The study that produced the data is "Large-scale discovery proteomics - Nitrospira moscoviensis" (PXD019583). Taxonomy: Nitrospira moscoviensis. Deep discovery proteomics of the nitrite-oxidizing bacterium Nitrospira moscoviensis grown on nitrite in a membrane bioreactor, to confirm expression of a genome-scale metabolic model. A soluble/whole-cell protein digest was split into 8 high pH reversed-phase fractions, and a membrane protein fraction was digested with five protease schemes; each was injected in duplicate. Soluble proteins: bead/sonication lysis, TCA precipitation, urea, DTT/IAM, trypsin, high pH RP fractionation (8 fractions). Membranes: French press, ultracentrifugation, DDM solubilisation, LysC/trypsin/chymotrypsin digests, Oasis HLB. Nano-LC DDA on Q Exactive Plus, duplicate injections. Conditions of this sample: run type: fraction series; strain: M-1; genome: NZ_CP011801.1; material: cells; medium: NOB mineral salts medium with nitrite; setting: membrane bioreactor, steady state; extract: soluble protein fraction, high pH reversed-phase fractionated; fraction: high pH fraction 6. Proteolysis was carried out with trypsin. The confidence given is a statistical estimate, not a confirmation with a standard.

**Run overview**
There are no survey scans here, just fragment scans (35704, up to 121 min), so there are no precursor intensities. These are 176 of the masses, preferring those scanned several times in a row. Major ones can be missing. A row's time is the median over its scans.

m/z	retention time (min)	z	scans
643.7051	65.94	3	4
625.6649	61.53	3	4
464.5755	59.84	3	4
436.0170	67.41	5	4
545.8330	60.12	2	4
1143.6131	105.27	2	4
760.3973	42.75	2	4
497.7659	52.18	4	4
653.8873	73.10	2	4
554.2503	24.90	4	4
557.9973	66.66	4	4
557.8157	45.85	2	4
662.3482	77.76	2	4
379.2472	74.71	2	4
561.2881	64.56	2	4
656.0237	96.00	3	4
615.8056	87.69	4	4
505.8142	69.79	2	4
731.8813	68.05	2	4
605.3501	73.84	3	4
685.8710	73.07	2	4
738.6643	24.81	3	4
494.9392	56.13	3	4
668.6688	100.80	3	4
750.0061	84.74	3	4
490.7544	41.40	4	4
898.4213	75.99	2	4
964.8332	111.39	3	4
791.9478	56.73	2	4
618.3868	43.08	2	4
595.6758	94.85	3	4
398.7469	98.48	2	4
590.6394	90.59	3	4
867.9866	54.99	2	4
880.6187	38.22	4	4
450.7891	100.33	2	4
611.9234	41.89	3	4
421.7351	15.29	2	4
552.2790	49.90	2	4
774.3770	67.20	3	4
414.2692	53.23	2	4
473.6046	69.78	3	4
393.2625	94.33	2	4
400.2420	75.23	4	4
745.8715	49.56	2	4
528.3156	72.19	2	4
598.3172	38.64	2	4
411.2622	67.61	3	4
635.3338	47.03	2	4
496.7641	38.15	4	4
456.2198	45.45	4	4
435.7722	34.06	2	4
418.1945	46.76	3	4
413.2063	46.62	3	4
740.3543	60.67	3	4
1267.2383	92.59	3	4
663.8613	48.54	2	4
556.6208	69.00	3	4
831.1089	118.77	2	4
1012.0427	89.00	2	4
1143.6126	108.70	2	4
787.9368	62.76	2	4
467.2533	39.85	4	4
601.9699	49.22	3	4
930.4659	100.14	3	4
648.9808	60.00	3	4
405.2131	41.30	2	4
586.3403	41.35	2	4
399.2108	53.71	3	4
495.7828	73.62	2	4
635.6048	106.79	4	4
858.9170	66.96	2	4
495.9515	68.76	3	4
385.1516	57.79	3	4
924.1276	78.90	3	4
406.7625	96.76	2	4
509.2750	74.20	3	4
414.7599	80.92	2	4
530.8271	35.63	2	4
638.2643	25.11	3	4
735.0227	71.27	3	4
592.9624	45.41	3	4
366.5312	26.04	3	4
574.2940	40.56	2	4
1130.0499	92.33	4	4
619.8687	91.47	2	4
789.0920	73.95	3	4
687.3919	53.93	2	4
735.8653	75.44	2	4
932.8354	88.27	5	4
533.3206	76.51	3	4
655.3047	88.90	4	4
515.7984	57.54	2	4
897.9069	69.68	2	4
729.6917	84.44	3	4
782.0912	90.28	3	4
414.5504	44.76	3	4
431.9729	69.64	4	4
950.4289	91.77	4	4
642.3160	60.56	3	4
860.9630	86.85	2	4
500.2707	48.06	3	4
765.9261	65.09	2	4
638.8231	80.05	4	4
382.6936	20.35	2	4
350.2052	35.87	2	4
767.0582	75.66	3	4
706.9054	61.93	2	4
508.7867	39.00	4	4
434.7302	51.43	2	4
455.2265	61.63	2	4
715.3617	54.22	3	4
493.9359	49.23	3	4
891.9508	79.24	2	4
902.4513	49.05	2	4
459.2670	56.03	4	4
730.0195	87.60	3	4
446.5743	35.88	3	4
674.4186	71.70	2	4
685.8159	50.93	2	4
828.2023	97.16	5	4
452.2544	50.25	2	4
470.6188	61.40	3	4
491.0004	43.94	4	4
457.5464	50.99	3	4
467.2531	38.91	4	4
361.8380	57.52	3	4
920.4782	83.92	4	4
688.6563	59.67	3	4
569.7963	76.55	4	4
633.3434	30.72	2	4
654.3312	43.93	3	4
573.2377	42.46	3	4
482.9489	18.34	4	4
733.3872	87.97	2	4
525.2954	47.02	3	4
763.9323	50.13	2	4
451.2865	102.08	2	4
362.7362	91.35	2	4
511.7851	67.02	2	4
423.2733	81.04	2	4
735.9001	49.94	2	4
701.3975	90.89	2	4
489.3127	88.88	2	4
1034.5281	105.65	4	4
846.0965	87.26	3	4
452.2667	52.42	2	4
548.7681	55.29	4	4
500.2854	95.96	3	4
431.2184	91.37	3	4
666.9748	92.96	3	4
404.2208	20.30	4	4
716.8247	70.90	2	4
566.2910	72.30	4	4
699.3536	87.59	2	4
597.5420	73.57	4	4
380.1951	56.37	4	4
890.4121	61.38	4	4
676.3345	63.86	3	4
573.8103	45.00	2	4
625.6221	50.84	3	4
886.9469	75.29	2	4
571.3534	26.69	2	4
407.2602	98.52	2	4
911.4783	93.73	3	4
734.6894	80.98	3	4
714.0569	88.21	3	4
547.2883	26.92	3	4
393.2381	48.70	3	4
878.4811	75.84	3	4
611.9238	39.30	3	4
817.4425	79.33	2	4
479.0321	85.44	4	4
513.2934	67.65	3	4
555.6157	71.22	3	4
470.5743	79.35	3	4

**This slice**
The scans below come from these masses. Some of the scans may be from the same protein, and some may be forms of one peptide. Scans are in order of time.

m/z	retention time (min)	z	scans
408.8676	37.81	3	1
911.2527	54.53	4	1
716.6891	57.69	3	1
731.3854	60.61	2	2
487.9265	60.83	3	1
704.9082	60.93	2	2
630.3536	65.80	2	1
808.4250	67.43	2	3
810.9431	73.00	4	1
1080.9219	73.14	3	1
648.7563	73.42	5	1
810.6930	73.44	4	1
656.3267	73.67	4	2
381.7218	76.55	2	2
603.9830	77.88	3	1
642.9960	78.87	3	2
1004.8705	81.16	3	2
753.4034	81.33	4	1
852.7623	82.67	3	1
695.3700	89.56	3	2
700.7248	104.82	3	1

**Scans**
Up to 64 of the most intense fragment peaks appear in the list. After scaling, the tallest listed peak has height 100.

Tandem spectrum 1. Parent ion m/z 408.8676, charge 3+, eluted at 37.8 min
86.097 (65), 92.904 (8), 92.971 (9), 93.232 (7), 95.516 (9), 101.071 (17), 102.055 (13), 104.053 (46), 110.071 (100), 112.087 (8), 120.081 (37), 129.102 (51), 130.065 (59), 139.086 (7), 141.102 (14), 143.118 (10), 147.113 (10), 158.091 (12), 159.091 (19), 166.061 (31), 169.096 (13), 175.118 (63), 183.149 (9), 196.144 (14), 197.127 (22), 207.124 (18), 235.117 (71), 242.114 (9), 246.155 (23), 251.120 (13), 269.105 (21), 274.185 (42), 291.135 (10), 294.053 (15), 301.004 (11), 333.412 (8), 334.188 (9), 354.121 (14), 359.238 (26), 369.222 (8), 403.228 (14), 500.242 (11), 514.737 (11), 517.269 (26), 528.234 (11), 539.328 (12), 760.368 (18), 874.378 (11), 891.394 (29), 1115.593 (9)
Interpreted peaks: 102.055: imm E, 104.053: imm M, 110.071: imm H, 112.087: imm R-NH3, 158.091: y1-NH3, 159.091: imm W, 175.118: y1, 197.127: b2, 274.185: y2, 334.188: b3, 403.228: y3, 500.242: y4-NH3, 514.737: y8 2+, 517.269: y4, 760.368: y6, 874.378: y7-NH3
Call: VPHMGWNEVR 0.99
From: Imidazole glycerol phosphate synthase subunit HisH (hisH, A0A0K2G8K5)

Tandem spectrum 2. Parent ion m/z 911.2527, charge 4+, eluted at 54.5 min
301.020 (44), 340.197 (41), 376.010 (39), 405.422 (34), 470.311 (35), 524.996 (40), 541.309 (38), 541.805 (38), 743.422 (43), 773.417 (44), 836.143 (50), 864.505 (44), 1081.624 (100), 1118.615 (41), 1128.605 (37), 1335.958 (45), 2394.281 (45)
Interpreted peaks: 340.197: PNK internal, 541.309: y11 2+, 743.422: y7, 1081.624: y11
Call: LQPNKPNKPNKQEKPLLGITM[+15.9949]GDPAGIGPEVITK at M+3 0.50
From: 4-hydroxythreonine-4-phosphate dehydrogenase (pdxA, A0A0K2G7I5), if the peptide is right

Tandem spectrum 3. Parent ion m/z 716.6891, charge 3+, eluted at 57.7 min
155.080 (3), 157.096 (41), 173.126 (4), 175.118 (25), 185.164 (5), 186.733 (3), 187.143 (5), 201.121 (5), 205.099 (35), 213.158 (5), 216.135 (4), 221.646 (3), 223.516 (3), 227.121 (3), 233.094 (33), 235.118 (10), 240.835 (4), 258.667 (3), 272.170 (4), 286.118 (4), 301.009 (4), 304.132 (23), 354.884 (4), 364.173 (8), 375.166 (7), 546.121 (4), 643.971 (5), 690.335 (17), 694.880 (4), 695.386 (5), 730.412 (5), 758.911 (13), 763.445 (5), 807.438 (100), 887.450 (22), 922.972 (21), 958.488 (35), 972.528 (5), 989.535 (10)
Interpreted peaks: 155.080: PG internal, 175.118: y1, 185.164: LV-CO internal, 205.099: a2, 213.158: LV internal, 233.094: b2, 286.118: b3-H2O, 304.132: b3, 375.166: b4, 694.880: y13 2+, 695.386: y13 2+ iso1, 730.412: y14 2+, 758.911: y15 2+, 763.445: y7, 807.438: y16 2+, 887.450: y17 2+, 922.972: y18 2+, 958.488: y19 2+, 989.535: y9
Call: TMAAC[+57.0215]PGAGSVRPESAAFLVR 0.99
From: BioF2-like acetyltransferase domain-containing protein (NITMOv2_3382, A0A0K2GFZ2)

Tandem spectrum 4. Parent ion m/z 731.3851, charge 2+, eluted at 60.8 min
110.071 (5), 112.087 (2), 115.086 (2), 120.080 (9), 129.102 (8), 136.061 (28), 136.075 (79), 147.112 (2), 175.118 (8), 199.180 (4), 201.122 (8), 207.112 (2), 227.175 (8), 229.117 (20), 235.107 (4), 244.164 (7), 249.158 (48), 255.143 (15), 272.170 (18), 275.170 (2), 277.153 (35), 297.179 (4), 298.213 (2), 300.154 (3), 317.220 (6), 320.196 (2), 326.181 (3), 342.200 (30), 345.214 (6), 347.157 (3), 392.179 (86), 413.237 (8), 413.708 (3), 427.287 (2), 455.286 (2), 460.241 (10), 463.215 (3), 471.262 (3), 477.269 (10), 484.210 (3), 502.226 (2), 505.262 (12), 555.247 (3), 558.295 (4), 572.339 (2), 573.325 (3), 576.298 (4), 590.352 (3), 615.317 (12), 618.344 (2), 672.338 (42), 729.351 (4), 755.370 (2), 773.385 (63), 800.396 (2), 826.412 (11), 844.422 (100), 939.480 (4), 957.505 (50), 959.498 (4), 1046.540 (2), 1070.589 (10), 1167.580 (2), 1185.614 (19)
Interpreted peaks: 112.087: imm R-NH3, 136.075: imm Y, 175.118: y1, 199.180: LL-CO internal, 201.122: LD-CO internal, 227.175: LL internal, 229.117: LD internal, 249.158: a2, 255.143: y2-NH3, 272.170: y2, 277.153: b2, 298.213: LLA internal, 326.181: y3-NH3, 342.200: LDL internal, 392.179: b3, 413.237: DLLA internal, 413.708: y9-H2O 2+, 455.286: LDLL internal, 471.262: y4, 477.269: a4, 505.262: b4, 558.295: y5, 590.352: a5, 615.317: y6, 618.344: b5, 672.338: y7, 755.370: y8-H2O, 773.385: y8, 826.412: y9-H2O, 844.422: y9, 957.505: y10, 1070.589: y11, 1185.614: y12
Call: YLDLLATGGSQAPR 0.99
From: Putative Oligoendopeptidase F (NITMOv2_3603, A0A0K2GGB6)

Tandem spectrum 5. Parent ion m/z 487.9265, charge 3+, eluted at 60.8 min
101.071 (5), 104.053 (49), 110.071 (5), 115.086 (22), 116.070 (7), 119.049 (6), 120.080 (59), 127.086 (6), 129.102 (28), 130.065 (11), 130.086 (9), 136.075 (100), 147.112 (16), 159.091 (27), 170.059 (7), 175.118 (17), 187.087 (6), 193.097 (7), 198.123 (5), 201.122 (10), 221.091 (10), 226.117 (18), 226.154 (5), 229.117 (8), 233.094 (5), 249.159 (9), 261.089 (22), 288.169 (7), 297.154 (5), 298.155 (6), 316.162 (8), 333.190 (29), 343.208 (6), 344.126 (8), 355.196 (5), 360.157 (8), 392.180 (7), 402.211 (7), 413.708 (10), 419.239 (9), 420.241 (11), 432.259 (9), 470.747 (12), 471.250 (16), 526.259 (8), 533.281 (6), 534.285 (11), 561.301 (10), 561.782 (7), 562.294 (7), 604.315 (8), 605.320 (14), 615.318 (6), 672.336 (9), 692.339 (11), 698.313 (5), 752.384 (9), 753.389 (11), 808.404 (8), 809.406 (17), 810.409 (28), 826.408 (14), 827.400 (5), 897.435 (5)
Same neutral mass as scan 4, in a different charge state and at about the same time. Shared peaks include that scan's b3, y1, y6 and y7.
Interpreted peaks: 101.071: imm Q, 136.075: imm Y, 175.118: y1, 249.159: a2, 297.154: QAP internal, 343.208: y3, 392.180: b3, 413.708: y9-H2O 2+, 470.747: y10-NH3 2+, 615.318: y6, 672.336: y7, 826.408: y9-H2O, 827.400: y9-NH3
Call: YLDLLATGGSQAPR 0.90
From: Putative Oligoendopeptidase F (NITMOv2_3603, A0A0K2GGB6)
Probable second peptide in the scan: KPEKPMDPQAMMEVWK, charge 4, m/z 486.99; its peaks: 147.112: y1, 226.154: b2, 333.190: y2, 355.196: b3, 432.259: y3, 561.301: y4, 692.339: y5

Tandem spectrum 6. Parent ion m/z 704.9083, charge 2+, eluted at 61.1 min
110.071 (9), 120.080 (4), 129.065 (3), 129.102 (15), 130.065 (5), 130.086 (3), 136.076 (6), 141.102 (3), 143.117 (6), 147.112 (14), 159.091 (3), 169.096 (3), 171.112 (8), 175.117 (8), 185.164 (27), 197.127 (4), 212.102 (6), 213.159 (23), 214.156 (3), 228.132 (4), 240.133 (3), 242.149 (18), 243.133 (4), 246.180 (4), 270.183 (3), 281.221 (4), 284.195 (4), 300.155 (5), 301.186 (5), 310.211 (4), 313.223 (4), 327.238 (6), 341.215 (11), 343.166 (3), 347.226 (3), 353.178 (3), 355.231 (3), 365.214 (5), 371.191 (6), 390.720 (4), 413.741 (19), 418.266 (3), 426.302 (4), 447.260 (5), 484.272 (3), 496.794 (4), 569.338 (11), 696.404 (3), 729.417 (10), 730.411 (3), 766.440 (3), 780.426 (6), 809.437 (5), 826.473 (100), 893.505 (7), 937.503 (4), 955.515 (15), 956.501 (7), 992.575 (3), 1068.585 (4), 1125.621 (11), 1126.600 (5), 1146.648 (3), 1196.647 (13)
Interpreted peaks: 129.065: AG internal, 143.117: GL-CO internal, 171.112: GL internal, 175.117: y1, 185.164: a2, 213.159: b2, 242.149: LAG internal, 243.133: LE internal, 284.195: b3, 300.155: GLE internal, 313.223: a4, 341.215: b4, 355.231: LAGL internal, 365.214: y7 2+, 371.191: AGLE internal, 413.741: y8 2+, 696.404: p-NH3 2+, 729.417: y7, 809.437: y8-NH3, 826.473: y8, 937.503: y9-H2O, 955.515: y9, 1068.585: y10, 1125.621: y11, 1196.647: y12
Call: VLAGLEPPTSGVIR 0.99
From: Putative ABC-type transport system, ATPase and permease component (NITMOv2_4294, A0A0K2GIB1)

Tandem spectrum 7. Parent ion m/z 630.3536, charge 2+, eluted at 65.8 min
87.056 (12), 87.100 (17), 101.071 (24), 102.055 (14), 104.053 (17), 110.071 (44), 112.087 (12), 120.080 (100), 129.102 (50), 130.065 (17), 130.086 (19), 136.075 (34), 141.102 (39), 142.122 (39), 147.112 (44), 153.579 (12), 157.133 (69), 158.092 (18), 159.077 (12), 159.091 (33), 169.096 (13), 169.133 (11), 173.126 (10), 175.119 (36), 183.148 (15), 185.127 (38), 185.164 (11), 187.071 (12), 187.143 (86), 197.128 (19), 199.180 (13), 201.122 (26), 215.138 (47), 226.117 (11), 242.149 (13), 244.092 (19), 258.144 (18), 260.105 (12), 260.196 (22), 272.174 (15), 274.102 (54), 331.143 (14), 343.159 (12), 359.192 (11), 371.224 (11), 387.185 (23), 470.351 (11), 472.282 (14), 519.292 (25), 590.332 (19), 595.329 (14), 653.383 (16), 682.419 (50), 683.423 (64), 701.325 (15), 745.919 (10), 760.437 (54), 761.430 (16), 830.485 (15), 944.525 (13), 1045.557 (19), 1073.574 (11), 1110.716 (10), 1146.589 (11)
Interpreted peaks: 101.071: imm Q, 104.053: imm M, 129.102: y1-H2O, 130.086: y1-NH3, 147.112: y1, 187.143: a2, 197.128: b2-H2O, 215.138: b2, 242.149: GLA internal, 260.196: y2, 274.102: TGD internal, 331.143: AMQ internal, 343.159: GDIG internal, 359.192: a4, 371.224: y3-NH3, 387.185: b4, 519.292: y4, 590.332: y5, 760.437: y7, 1045.557: y10
Call: ITGDIGLAMQLK 0.99
From: SCP2 domain-containing protein (NITMOv2_0591, A0A0K2G8V3)

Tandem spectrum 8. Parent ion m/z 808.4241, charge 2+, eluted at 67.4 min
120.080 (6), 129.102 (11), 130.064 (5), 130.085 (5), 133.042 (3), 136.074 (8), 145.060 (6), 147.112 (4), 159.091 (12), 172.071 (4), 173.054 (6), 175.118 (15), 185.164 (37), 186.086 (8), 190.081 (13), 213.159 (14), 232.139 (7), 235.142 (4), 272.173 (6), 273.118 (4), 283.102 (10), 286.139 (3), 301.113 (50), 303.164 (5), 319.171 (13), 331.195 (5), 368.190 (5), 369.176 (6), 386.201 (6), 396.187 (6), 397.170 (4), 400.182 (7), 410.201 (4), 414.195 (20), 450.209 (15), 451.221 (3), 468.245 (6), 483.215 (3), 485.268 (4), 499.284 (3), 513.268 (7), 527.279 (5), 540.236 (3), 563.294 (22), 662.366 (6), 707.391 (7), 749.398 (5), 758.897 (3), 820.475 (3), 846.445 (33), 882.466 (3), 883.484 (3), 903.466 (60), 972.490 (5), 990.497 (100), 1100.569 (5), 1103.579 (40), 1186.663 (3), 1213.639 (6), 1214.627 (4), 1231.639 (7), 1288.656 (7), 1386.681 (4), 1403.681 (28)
Interpreted peaks: 145.060: SG internal, 173.054: N[+0.9840]G internal, 175.118: y1, 185.164: a2, 186.086: GQ internal, 213.159: b2, 232.139: y2, 286.139: LN[+0.9840]G internal, 301.113: N[+0.9840]GQ internal, 319.171: y3, 386.201: GQLS internal, 414.195: LN[+0.9840]GQ internal, 450.209: y4, 485.268: a5, 513.268: b5, 563.294: y5, 662.366: y6, 749.398: y7, 758.897: y15 2+, 846.445: y8, 903.466: y9, 972.490: y10-H2O, 990.497: y10, 1103.579: y11, 1213.639: y12-H2O, 1231.639: y12, 1288.656: y13, 1403.681: y14
Call: VLN[+0.9840]GQLSGPSVLMSGR 0.99
From: SCP2 domain-containing protein (NITMOv2_0591, A0A0K2G8V3)

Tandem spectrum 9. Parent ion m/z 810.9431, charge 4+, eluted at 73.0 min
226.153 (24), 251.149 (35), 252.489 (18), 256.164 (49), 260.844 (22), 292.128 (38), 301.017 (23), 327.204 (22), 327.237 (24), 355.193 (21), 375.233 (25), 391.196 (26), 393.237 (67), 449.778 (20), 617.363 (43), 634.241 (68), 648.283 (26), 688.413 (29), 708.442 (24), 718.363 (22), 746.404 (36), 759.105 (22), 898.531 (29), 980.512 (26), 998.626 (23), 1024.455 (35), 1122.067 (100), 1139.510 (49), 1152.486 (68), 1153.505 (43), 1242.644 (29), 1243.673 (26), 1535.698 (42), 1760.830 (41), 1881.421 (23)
Interpreted peaks: 256.164: LAA internal, 355.193: KPE internal, 375.233: y3, 449.778: b9 2+, 617.363: y5, 746.404: y6, 898.531: b9, 1122.067: y20 2+, 1139.510: y9, 1242.644: y23 2+, 1535.698: y13, 1760.830: y15
Call: LPPVVHLAAVPTGVKPKPEAVDDYEEIVTR at M+1 0.90
From: Uncharacterized protein (NITMOv2_0303, A0A0K2G6Z0)

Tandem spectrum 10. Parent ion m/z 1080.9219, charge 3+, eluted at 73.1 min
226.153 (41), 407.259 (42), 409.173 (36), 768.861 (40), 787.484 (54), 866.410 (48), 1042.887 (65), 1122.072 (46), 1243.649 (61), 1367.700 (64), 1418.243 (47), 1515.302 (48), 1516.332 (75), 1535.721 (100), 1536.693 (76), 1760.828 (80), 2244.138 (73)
Interpreted peaks: 407.259: b4, 1042.887: y29 3+, 1122.072: y20 2+, 1367.700: y25 2+, 1515.302: y28 2+, 1535.721: y13, 1760.828: y15
Call: LPPVVHLAAVPTGVKPKPEAVDDYEEIVTR at M+1 0.60
From: Uncharacterized protein (NITMOv2_0303, A0A0K2G6Z0), if the peptide is right

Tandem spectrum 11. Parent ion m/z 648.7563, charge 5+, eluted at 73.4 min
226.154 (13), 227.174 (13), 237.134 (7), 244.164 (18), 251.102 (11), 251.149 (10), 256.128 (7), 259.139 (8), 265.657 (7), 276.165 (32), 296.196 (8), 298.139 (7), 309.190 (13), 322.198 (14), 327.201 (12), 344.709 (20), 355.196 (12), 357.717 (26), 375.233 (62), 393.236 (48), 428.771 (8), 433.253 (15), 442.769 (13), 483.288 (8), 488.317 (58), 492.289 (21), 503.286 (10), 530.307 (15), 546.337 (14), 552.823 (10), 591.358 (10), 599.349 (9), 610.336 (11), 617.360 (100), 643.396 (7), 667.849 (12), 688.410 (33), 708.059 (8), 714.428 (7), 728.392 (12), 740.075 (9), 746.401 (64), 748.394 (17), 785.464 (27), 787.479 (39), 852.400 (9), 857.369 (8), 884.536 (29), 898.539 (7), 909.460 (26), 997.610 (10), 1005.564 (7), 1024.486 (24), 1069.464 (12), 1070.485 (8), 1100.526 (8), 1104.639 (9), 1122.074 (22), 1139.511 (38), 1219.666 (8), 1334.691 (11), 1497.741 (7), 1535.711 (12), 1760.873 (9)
Interpreted peaks: 226.154: KP internal, 237.134: VH internal, 251.149: HL internal, 256.128: PTG internal, 259.139: y2-NH3, 276.165: y2, 296.196: PVV internal, 298.139: PEA internal, 322.198: b6 2+, 355.196: KPE internal, 375.233: y3, 433.253: PVVH internal, 483.288: PTGVK internal, 488.317: y4, 530.307: PPVVH internal, 546.337: PVVHL internal, 599.349: y5-H2O, 617.360: y5, 643.396: b6, 728.392: y6-H2O, 746.401: y6, 748.394: y20 3+, 898.539: b9, 909.460: y7, 997.610: b10, 1024.486: y8, 1122.074: y20 2+, 1139.511: y9, 1535.711: y13, 1760.873: y15
Call: LPPVVHLAAVPTGVKPKPEAVDDYEEIVTR 0.90
From: Uncharacterized protein (NITMOv2_0303, A0A0K2G6Z0)

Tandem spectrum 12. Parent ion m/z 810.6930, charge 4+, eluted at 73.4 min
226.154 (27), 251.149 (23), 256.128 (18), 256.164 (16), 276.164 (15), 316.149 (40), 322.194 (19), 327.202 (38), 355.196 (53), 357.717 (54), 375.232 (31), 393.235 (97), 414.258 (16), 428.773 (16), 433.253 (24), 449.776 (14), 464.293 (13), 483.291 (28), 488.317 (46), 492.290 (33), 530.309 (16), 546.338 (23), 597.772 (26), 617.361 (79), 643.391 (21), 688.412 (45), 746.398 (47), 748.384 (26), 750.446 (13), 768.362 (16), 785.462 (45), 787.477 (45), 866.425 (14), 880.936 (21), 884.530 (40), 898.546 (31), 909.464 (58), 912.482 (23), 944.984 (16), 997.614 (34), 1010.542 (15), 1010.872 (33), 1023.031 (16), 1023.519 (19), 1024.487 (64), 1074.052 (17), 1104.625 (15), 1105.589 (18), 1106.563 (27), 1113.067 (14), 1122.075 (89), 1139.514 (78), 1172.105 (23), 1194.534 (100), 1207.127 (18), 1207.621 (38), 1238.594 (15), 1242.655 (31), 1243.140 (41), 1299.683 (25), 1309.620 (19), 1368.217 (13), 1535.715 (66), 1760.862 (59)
The same neutral mass as scan 11, in a different charge state and at about the same time. The peaks in common include scan 11's y6, y7, y8, y9, y13, y15, y20 2+ and y20 3+.
Interpreted peaks: 226.154: KP internal, 251.149: HL internal, 256.128: PTG internal, 256.164: LAA internal, 276.164: y2, 322.194: b6 2+, 355.196: KPE internal, 375.232: y3, 414.258: b8 2+, 433.253: PVVH internal, 449.776: b9 2+, 483.291: PTGVK internal, 488.317: y4, 530.309: PPVVH internal, 546.338: PVVHL internal, 617.361: y5, 643.391: b6, 746.398: y6, 748.384: y20 3+, 768.362: y13 2+, 880.936: y15 2+, 898.546: b9, 909.464: y7, 944.984: y16 2+, 997.614: b10, 1010.542: y28 3+, 1010.872: y28 3+ iso1, 1023.031: y18 2+, 1024.487: y8, 1113.067: y20-H2O 2+, 1122.075: y20 2+, 1139.514: y9, 1207.127: y22 2+, 1207.621: y22 2+ iso1, 1238.594: y10, 1242.655: y23 2+, 1309.620: y11, 1368.217: b26-NH3 2+, 1535.715: y13, 1760.862: y15
Call: LPPVVHLAAVPTGVKPKPEAVDDYEEIVTR 0.99
From: Uncharacterized protein (NITMOv2_0303, A0A0K2G6Z0)

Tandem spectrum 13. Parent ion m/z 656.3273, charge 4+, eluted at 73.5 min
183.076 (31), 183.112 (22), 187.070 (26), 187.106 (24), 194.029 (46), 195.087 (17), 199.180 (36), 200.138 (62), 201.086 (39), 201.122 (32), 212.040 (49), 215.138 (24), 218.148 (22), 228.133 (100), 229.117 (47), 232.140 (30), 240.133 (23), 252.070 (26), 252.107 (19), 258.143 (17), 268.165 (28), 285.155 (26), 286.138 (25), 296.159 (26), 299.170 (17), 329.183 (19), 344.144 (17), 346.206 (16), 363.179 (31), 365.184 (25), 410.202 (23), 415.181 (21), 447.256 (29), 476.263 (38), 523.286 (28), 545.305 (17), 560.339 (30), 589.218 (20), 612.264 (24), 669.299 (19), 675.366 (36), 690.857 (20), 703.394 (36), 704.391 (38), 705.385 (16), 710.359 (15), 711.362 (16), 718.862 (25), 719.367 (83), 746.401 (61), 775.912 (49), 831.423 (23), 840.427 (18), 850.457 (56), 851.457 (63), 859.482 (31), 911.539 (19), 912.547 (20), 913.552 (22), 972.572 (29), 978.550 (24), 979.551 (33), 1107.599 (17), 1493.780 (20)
Interpreted peaks: 183.076: b2-H2O, 200.138: y2-H2O, 201.086: b2, 201.122: y2-NH3, 218.148: y2, 296.159: b3-H2O, 299.170: AIN internal, 329.183: y3-NH3, 346.206: y3, 410.202: b4-H2O, 447.256: y4, 523.286: b5-H2O, 560.339: y5, 675.366: y6, 746.401: y7, 859.482: y8, 972.572: y9, 1493.780: y14
Call: EAINLAGC[+57.0215]HYPGHTELLADLTQAK 0.90
From: 4-hydroxythreonine-4-phosphate dehydrogenase (pdxA, A0A0K2G7I5)

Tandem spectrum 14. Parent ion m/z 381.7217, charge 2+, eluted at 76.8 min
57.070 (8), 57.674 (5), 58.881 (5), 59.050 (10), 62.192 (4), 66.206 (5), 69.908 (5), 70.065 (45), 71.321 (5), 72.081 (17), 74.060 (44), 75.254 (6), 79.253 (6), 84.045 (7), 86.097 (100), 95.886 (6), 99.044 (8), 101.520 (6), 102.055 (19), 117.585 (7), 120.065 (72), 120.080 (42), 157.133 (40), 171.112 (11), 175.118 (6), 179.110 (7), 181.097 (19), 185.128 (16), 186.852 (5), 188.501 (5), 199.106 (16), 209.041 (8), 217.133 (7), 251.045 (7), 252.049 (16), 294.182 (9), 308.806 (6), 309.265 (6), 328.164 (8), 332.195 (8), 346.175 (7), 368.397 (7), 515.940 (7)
Interpreted peaks: 70.065: imm P, 74.060: imm T, 86.097: imm L/I, 102.055: y1-H2O, 120.065: y1, 120.080: imm F, 157.133: a2, 171.112: PT-CO internal, 181.097: PT-H2O internal, 185.128: b2, 199.106: PT internal, 328.164: FPT-H2O internal, 332.195: b3, 346.175: FPT internal
Call: ALFPTLT 0.55
From: SCP2 domain-containing protein (NITMOv2_0591, A0A0K2G8V3), if the peptide is right

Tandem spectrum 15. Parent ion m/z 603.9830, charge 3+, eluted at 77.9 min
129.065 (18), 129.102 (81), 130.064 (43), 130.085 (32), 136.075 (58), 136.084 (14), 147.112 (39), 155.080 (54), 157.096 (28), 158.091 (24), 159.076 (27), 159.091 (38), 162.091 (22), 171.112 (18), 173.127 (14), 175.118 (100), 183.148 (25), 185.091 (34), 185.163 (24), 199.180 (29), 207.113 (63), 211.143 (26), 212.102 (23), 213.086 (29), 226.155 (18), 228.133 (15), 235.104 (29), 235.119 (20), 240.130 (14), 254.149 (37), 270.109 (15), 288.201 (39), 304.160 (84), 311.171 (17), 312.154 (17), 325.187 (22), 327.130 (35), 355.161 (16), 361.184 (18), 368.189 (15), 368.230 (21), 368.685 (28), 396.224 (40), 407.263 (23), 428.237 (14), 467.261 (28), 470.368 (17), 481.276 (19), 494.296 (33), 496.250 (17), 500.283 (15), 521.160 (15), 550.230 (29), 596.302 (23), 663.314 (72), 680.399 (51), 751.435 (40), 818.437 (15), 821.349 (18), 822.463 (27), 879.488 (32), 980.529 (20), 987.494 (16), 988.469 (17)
Interpreted peaks: 129.102: y1-H2O, 130.085: y1-NH3, 147.112: y1, 207.113: a2, 228.133: GVA internal, 235.104: b2, 254.149: PGV internal, 304.160: a3, 325.187: PGVA internal, 396.224: PGVAA internal, 407.263: y3, 467.261: PGVAAA internal, 494.296: y4, 680.399: y6, 751.435: y7, 822.463: y8, 879.488: y9, 980.529: y10, 988.469: b11
Call: FSPGVAAAETGAASVSFIK 0.99
From: 4-hydroxythreonine-4-phosphate dehydrogenase (pdxA, A0A0K2G7I5)

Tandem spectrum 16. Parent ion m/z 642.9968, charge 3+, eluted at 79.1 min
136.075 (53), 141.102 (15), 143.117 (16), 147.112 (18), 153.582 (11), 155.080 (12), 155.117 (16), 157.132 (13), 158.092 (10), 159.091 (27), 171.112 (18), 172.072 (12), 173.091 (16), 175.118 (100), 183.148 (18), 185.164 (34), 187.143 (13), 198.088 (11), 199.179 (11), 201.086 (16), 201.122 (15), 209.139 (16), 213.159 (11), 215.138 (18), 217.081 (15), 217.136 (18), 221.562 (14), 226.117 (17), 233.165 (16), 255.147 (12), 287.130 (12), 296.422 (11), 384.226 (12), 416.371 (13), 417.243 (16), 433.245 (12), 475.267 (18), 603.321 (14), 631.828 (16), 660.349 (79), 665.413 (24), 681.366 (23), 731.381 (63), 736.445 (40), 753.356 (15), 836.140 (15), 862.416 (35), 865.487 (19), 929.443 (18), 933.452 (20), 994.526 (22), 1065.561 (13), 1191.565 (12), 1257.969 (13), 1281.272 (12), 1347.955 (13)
Interpreted peaks: 158.092: y1-NH3, 159.091: imm W, 173.091: AE-CO internal, 175.118: y1, 201.086: AE internal, 287.130: y2-NH3, 417.243: y3, 433.245: b8 2+, 603.321: y4, 660.349: y5, 665.413: b6, 731.381: y6, 736.445: b7, 862.416: y7, 865.487: b8, 933.452: y8, 994.526: b9, 1065.561: b10
Call: LNRAPLAEEAMAGWLER 0.99
From: Uncharacterized protein (NITMOv2_0585, A0A0K2G7S2)

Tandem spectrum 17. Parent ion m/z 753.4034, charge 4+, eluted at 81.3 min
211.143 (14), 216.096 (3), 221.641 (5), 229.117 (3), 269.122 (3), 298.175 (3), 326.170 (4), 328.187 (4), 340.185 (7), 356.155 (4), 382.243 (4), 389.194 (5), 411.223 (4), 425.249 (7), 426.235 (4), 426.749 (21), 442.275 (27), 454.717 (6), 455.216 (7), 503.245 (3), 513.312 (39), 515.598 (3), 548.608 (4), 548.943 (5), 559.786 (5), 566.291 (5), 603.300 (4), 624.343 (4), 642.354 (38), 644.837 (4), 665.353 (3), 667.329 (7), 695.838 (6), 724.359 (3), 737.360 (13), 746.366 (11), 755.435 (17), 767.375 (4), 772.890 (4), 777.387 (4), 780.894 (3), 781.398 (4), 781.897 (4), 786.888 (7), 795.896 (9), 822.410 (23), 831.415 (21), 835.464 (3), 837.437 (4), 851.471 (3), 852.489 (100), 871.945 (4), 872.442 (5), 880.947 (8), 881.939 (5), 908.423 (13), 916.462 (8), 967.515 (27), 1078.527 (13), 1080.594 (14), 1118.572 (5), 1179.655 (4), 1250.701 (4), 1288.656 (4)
Interpreted peaks: 211.143: PL internal, 216.096: SQ internal, 221.641: y4 2+, 229.117: LD internal, 298.175: PLS internal, 326.170: LDP internal, 328.187: VLD internal, 340.185: PLE internal, 411.223: PLEA internal, 425.249: y4-NH3, 426.235: PLSQ internal, 426.749: y8 2+, 442.275: y4, 513.312: y5, 624.343: y6-H2O, 642.354: y6, 644.837: b12 2+, 755.435: y7, 780.894: b15 2+, 781.398: b15 2+ iso1, 781.897: b15 2+ iso2, 822.410: b16-H2O 2+, 831.415: b16 2+, 835.464: y8-NH3, 852.489: y8, 871.945: b17-H2O 2+, 872.442: b17-NH3 2+, 880.947: b17 2+, 916.462: b18 2+, 967.515: y9, 1078.527: b10, 1080.594: y10, 1179.655: y11, 1250.701: y12, 1288.656: b12
Call: AVPVKDHEAMPLSQGTVAVLDPLEAPLGR 0.90
From: 4-hydroxythreonine-4-phosphate dehydrogenase (pdxA, A0A0K2G7I5)

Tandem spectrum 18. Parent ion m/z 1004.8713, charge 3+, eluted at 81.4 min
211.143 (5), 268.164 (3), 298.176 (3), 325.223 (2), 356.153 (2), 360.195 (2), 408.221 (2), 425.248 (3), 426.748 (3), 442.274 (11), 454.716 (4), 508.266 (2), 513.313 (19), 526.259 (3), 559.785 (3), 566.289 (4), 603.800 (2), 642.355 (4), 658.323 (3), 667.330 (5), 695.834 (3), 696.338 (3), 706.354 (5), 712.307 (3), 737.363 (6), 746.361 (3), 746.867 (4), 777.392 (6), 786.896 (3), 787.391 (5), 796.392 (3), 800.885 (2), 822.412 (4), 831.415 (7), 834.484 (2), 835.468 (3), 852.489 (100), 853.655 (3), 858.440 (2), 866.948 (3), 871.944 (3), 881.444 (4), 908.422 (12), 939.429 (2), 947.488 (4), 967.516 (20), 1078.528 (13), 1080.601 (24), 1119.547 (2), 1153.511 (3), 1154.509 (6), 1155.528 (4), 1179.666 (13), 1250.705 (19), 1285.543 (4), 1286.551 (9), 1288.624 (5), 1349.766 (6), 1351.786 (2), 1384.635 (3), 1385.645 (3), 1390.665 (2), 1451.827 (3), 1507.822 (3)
Interpreted peaks: 211.143: PL internal, 268.164: b3, 298.176: PLS internal, 325.223: PVK internal, 425.248: y4-NH3, 426.748: y8 2+, 442.274: y4, 513.313: y5, 642.355: y6, 822.412: b16-H2O 2+, 831.415: b16 2+, 834.484: y8-H2O, 835.468: y8-NH3, 852.489: y8, 858.440: b8-H2O, 871.944: b17-H2O 2+, 947.488: b9, 967.516: y9, 1078.528: b10, 1080.601: y10, 1179.666: y11, 1250.705: y12, 1349.766: y13
Call: AVPVKDHEAMPLSQGTVAVLDPLEAPLGR at M+2 0.90
From: 4-hydroxythreonine-4-phosphate dehydrogenase (pdxA, A0A0K2G7I5)

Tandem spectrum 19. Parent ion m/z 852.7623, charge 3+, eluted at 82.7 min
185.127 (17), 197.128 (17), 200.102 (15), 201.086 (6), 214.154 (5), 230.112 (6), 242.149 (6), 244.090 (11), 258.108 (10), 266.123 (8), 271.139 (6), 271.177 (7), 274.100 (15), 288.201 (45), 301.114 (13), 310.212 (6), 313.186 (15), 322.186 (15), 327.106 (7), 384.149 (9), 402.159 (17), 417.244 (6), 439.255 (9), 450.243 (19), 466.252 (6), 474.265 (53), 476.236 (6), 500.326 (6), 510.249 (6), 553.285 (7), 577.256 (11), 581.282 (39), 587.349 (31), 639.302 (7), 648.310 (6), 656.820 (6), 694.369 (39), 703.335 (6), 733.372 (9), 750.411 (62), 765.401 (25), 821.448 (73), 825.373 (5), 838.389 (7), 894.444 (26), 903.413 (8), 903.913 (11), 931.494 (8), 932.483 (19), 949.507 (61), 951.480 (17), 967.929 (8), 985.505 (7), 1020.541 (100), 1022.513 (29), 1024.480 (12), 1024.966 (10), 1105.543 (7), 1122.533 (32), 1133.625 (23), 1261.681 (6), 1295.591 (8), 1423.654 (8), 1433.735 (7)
Interpreted peaks: 185.127: b2, 200.102: AQ internal, 201.086: AE internal, 214.154: QL-CO internal, 230.112: GAT internal, 242.149: QL internal, 244.090: DQ internal, 258.108: AEG internal, 266.123: HQ internal, 271.139: AQA internal, 271.177: y2-NH3, 274.100: TGD internal, 288.201: y2, 301.114: GDQ internal, 313.186: QLA internal, 322.186: b3, 402.159: TGDQ internal, 417.244: y3, 450.243: b4, 466.252: y8-H2O 2+, 474.265: y4, 476.236: b9 2+, 510.249: HQMI internal, 553.285: a5, 581.282: b5, 587.349: y5, 639.302: b13-H2O 2+, 648.310: b13 2+, 694.369: b6, 703.335: b14-H2O 2+, 750.411: y6, 765.401: b7, 821.448: y7, 894.444: b8, 931.494: y8-H2O, 932.483: y8-NH3, 949.507: y8, 1020.541: y9, 1022.513: b10, 1105.543: b11-H2O, 1133.625: y10, 1261.681: y11, 1295.591: b13, 1423.654: b14, 1433.735: y13
Call: LAHQMIAEGATGDQLAQAYIGELR 0.99
From: Putative Oligoendopeptidase F (NITMOv2_3603, A0A0K2GGB6)

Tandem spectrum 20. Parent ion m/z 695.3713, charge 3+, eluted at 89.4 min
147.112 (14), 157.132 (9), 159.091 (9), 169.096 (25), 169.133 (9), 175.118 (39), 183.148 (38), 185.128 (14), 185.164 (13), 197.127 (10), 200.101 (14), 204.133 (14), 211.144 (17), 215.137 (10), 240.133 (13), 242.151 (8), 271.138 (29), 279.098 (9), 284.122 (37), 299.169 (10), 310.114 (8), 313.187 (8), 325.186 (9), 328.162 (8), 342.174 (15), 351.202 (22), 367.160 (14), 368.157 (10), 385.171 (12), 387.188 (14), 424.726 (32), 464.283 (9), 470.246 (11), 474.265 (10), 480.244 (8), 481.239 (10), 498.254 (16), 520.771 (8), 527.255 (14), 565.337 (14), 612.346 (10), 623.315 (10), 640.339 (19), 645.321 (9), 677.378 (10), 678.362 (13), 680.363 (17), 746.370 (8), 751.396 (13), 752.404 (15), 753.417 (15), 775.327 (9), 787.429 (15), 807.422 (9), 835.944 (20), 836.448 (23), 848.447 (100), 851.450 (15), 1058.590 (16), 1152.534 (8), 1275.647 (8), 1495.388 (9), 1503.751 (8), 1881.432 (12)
Interpreted peaks: 147.112: y1, 204.133: y2, 271.138: b3, 284.122: PAD internal, 299.169: QGI internal, 328.162: QAQ internal, 342.174: b4, 351.202: y3, 385.171: PADT internal, 387.188: LASD internal, 424.726: y8 2+, 464.283: y4, 498.254: PADTL internal, 527.255: b6, 565.337: y5, 612.346: a7, 623.315: b7-NH3, 640.339: b7, 645.321: PADTLF internal, 680.363: y6, 751.396: y7, 753.417: b8, 807.422: b9-NH3, 848.447: y8, 1058.590: y10
Call: AAQAQGILASDPLPADTLFGK 0.99
From: 4-hydroxythreonine-4-phosphate dehydrogenase (pdxA, A0A0K2G7I5)

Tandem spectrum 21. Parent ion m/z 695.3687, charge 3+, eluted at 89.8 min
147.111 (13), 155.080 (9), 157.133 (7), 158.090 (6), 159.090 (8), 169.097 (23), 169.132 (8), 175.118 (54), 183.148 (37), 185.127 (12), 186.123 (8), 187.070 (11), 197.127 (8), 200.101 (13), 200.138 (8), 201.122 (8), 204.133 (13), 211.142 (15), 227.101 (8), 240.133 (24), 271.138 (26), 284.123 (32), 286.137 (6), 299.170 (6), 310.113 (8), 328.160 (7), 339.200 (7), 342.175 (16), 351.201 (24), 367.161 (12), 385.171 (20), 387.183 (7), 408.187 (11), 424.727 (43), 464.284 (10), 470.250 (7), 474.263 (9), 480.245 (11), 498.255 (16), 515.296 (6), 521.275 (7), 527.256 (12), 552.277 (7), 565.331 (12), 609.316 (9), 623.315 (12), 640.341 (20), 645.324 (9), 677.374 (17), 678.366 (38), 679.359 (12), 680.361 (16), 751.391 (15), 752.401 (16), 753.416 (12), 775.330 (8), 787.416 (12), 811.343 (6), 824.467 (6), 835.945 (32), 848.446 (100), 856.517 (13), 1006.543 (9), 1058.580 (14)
Same precursor as scan 20 and at about the same time. Shared peaks include scan 20's y3, y4, y5, y6, y7, y8, y8 2+ and y10.
Interpreted peaks: 147.111: y1, 186.123: y2-H2O, 204.133: y2, 271.138: b3, 284.123: PAD internal, 299.170: QGI internal, 328.160: QAQ internal, 342.175: b4, 351.201: y3, 385.171: PADT internal, 387.183: LASD internal, 424.727: y8 2+, 464.284: y4, 498.255: PADTL internal, 527.256: b6, 565.331: y5, 623.315: b7-NH3, 640.341: b7, 645.324: PADTLF internal, 680.361: y6, 751.391: y7, 753.416: b8, 848.446: y8, 1058.580: y10
Call: AAQAQGILASDPLPADTLFGK 0.99
From: 4-hydroxythreonine-4-phosphate dehydrogenase (pdxA, A0A0K2G7I5)

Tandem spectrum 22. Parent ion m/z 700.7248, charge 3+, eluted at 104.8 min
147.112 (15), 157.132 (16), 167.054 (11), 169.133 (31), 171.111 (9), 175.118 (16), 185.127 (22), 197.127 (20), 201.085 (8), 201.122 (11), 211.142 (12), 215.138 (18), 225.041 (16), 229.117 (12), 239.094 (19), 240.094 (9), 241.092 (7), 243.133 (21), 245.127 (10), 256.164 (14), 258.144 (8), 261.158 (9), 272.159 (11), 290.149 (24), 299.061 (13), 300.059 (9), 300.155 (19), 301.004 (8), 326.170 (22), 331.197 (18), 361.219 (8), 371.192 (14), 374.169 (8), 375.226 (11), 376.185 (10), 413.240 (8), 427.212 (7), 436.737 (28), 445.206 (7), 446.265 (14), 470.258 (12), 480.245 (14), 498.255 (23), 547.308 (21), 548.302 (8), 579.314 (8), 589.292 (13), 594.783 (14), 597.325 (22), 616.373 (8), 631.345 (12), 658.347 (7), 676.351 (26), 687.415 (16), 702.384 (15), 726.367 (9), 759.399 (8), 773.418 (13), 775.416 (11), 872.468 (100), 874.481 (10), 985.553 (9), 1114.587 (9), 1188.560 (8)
Interpreted peaks: 147.112: y1, 256.164: AIA internal, 258.144: y2-H2O, 272.159: TAV internal, 290.149: b3, 300.155: LDA internal, 326.170: PVE internal, 371.192: DAIA internal, 375.226: y3, 376.185: FLD internal, 413.240: LDAI internal, 436.737: y8 2+, 446.265: y4, 498.255: PVETA internal, 547.308: y5, 589.292: b6, 597.325: PVETAV internal, 658.347: y6-H2O, 676.351: y6, 702.384: b7, 773.418: b8, 775.416: y7, 872.468: y8, 985.553: b10, 1114.587: y10
Call: AAFLDAIAVLELPVETAVEK at M+1 0.99
From: Uncharacterized protein (NITMOv2_0585, A0A0K2G7S2)

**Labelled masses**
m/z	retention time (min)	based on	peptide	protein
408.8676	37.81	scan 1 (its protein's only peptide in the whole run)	VPHMGWNEVR	hisH (rests on one peptide)
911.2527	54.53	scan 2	LQPNKPNKPNKQEKPLLGITM[+15.9949]GDPAGIGPEVITK at M+3 (uncertain)	pdxA, if the peptide is right
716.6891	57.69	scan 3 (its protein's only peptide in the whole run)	TMAAC[+57.0215]PGAGSVRPESAAFLVR	BioF2-like acetyltransferase domain-containing protein (A0A0K2GFZ2) (rests on one peptide)
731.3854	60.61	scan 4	YLDLLATGGSQAPR	Putative Oligoendopeptidase F (A0A0K2GGB6)
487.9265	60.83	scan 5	YLDLLATGGSQAPR	Putative Oligoendopeptidase F (A0A0K2GGB6)
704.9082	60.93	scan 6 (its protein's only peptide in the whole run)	VLAGLEPPTSGVIR	Putative ABC-type transport system, ATPase and permease component (A0A0K2GIB1) (rests on one peptide)
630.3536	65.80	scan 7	ITGDIGLAMQLK	SCP2 domain-containing protein (A0A0K2G8V3)
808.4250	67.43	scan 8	VLN[+0.9840]GQLSGPSVLMSGR	SCP2 domain-containing protein (A0A0K2G8V3)
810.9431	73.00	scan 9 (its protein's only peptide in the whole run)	LPPVVHLAAVPTGVKPKPEAVDDYEEIVTR at M+1	Uncharacterized protein (A0A0K2G6Z0) (rests on one peptide)
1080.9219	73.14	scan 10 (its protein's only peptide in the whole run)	LPPVVHLAAVPTGVKPKPEAVDDYEEIVTR at M+1 (uncertain)	Uncharacterized protein (A0A0K2G6Z0), if the peptide is right (rests on one peptide)
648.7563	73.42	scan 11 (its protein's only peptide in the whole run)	LPPVVHLAAVPTGVKPKPEAVDDYEEIVTR	Uncharacterized protein (A0A0K2G6Z0) (rests on one peptide)
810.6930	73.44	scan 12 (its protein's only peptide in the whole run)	LPPVVHLAAVPTGVKPKPEAVDDYEEIVTR	Uncharacterized protein (A0A0K2G6Z0) (rests on one peptide)
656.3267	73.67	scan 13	EAINLAGC[+57.0215]HYPGHTELLADLTQAK	pdxA
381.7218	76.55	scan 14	ALFPTLT (uncertain)	SCP2 domain-containing protein (A0A0K2G8V3), if the peptide is right
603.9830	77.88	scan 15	FSPGVAAAETGAASVSFIK	pdxA
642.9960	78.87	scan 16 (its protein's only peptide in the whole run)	LNRAPLAEEAMAGWLER	Uncharacterized protein (A0A0K2G7S2) (rests on one peptide)
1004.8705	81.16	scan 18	AVPVKDHEAMPLSQGTVAVLDPLEAPLGR at M+2	pdxA
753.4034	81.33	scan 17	AVPVKDHEAMPLSQGTVAVLDPLEAPLGR	pdxA
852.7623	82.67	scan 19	LAHQMIAEGATGDQLAQAYIGELR	Putative Oligoendopeptidase F (A0A0K2GGB6)
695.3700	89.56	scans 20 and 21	AAQAQGILASDPLPADTLFGK	pdxA
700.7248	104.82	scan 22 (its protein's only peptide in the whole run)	AAFLDAIAVLELPVETAVEK at M+1	Uncharacterized protein (A0A0K2G7S2) (rests on one peptide)

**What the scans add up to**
- Scans 4, 5 and 19: 2 peptides of Putative Oligoendopeptidase F (NITMOv2_3603, A0A0K2GGB6). These scans cover residues 474-497 and 555-568 of its 603 residues.
- Scans 7 and 8: 2 peptides of SCP2 domain-containing protein (NITMOv2_0591, A0A0K2G8V3). These scans cover residues 85-100 and 103-114 of its 121 residues. Scan 14 may belong here too.
- Scans 13, 15, 17, 18, 20 and 21: 4 peptides of 4-hydroxythreonine-4-phosphate dehydrogenase (pdxA, A0A0K2G7I5). These scans cover residues 71-118, 140-163 and 248-268 of its 350 residues. Scan 2 may belong here too.
- Scans 16 and 22: 2 peptides of Uncharacterized protein (NITMOv2_0585, A0A0K2G7S2). These scans cover residues 160-179 and 322-338 of its 353 residues.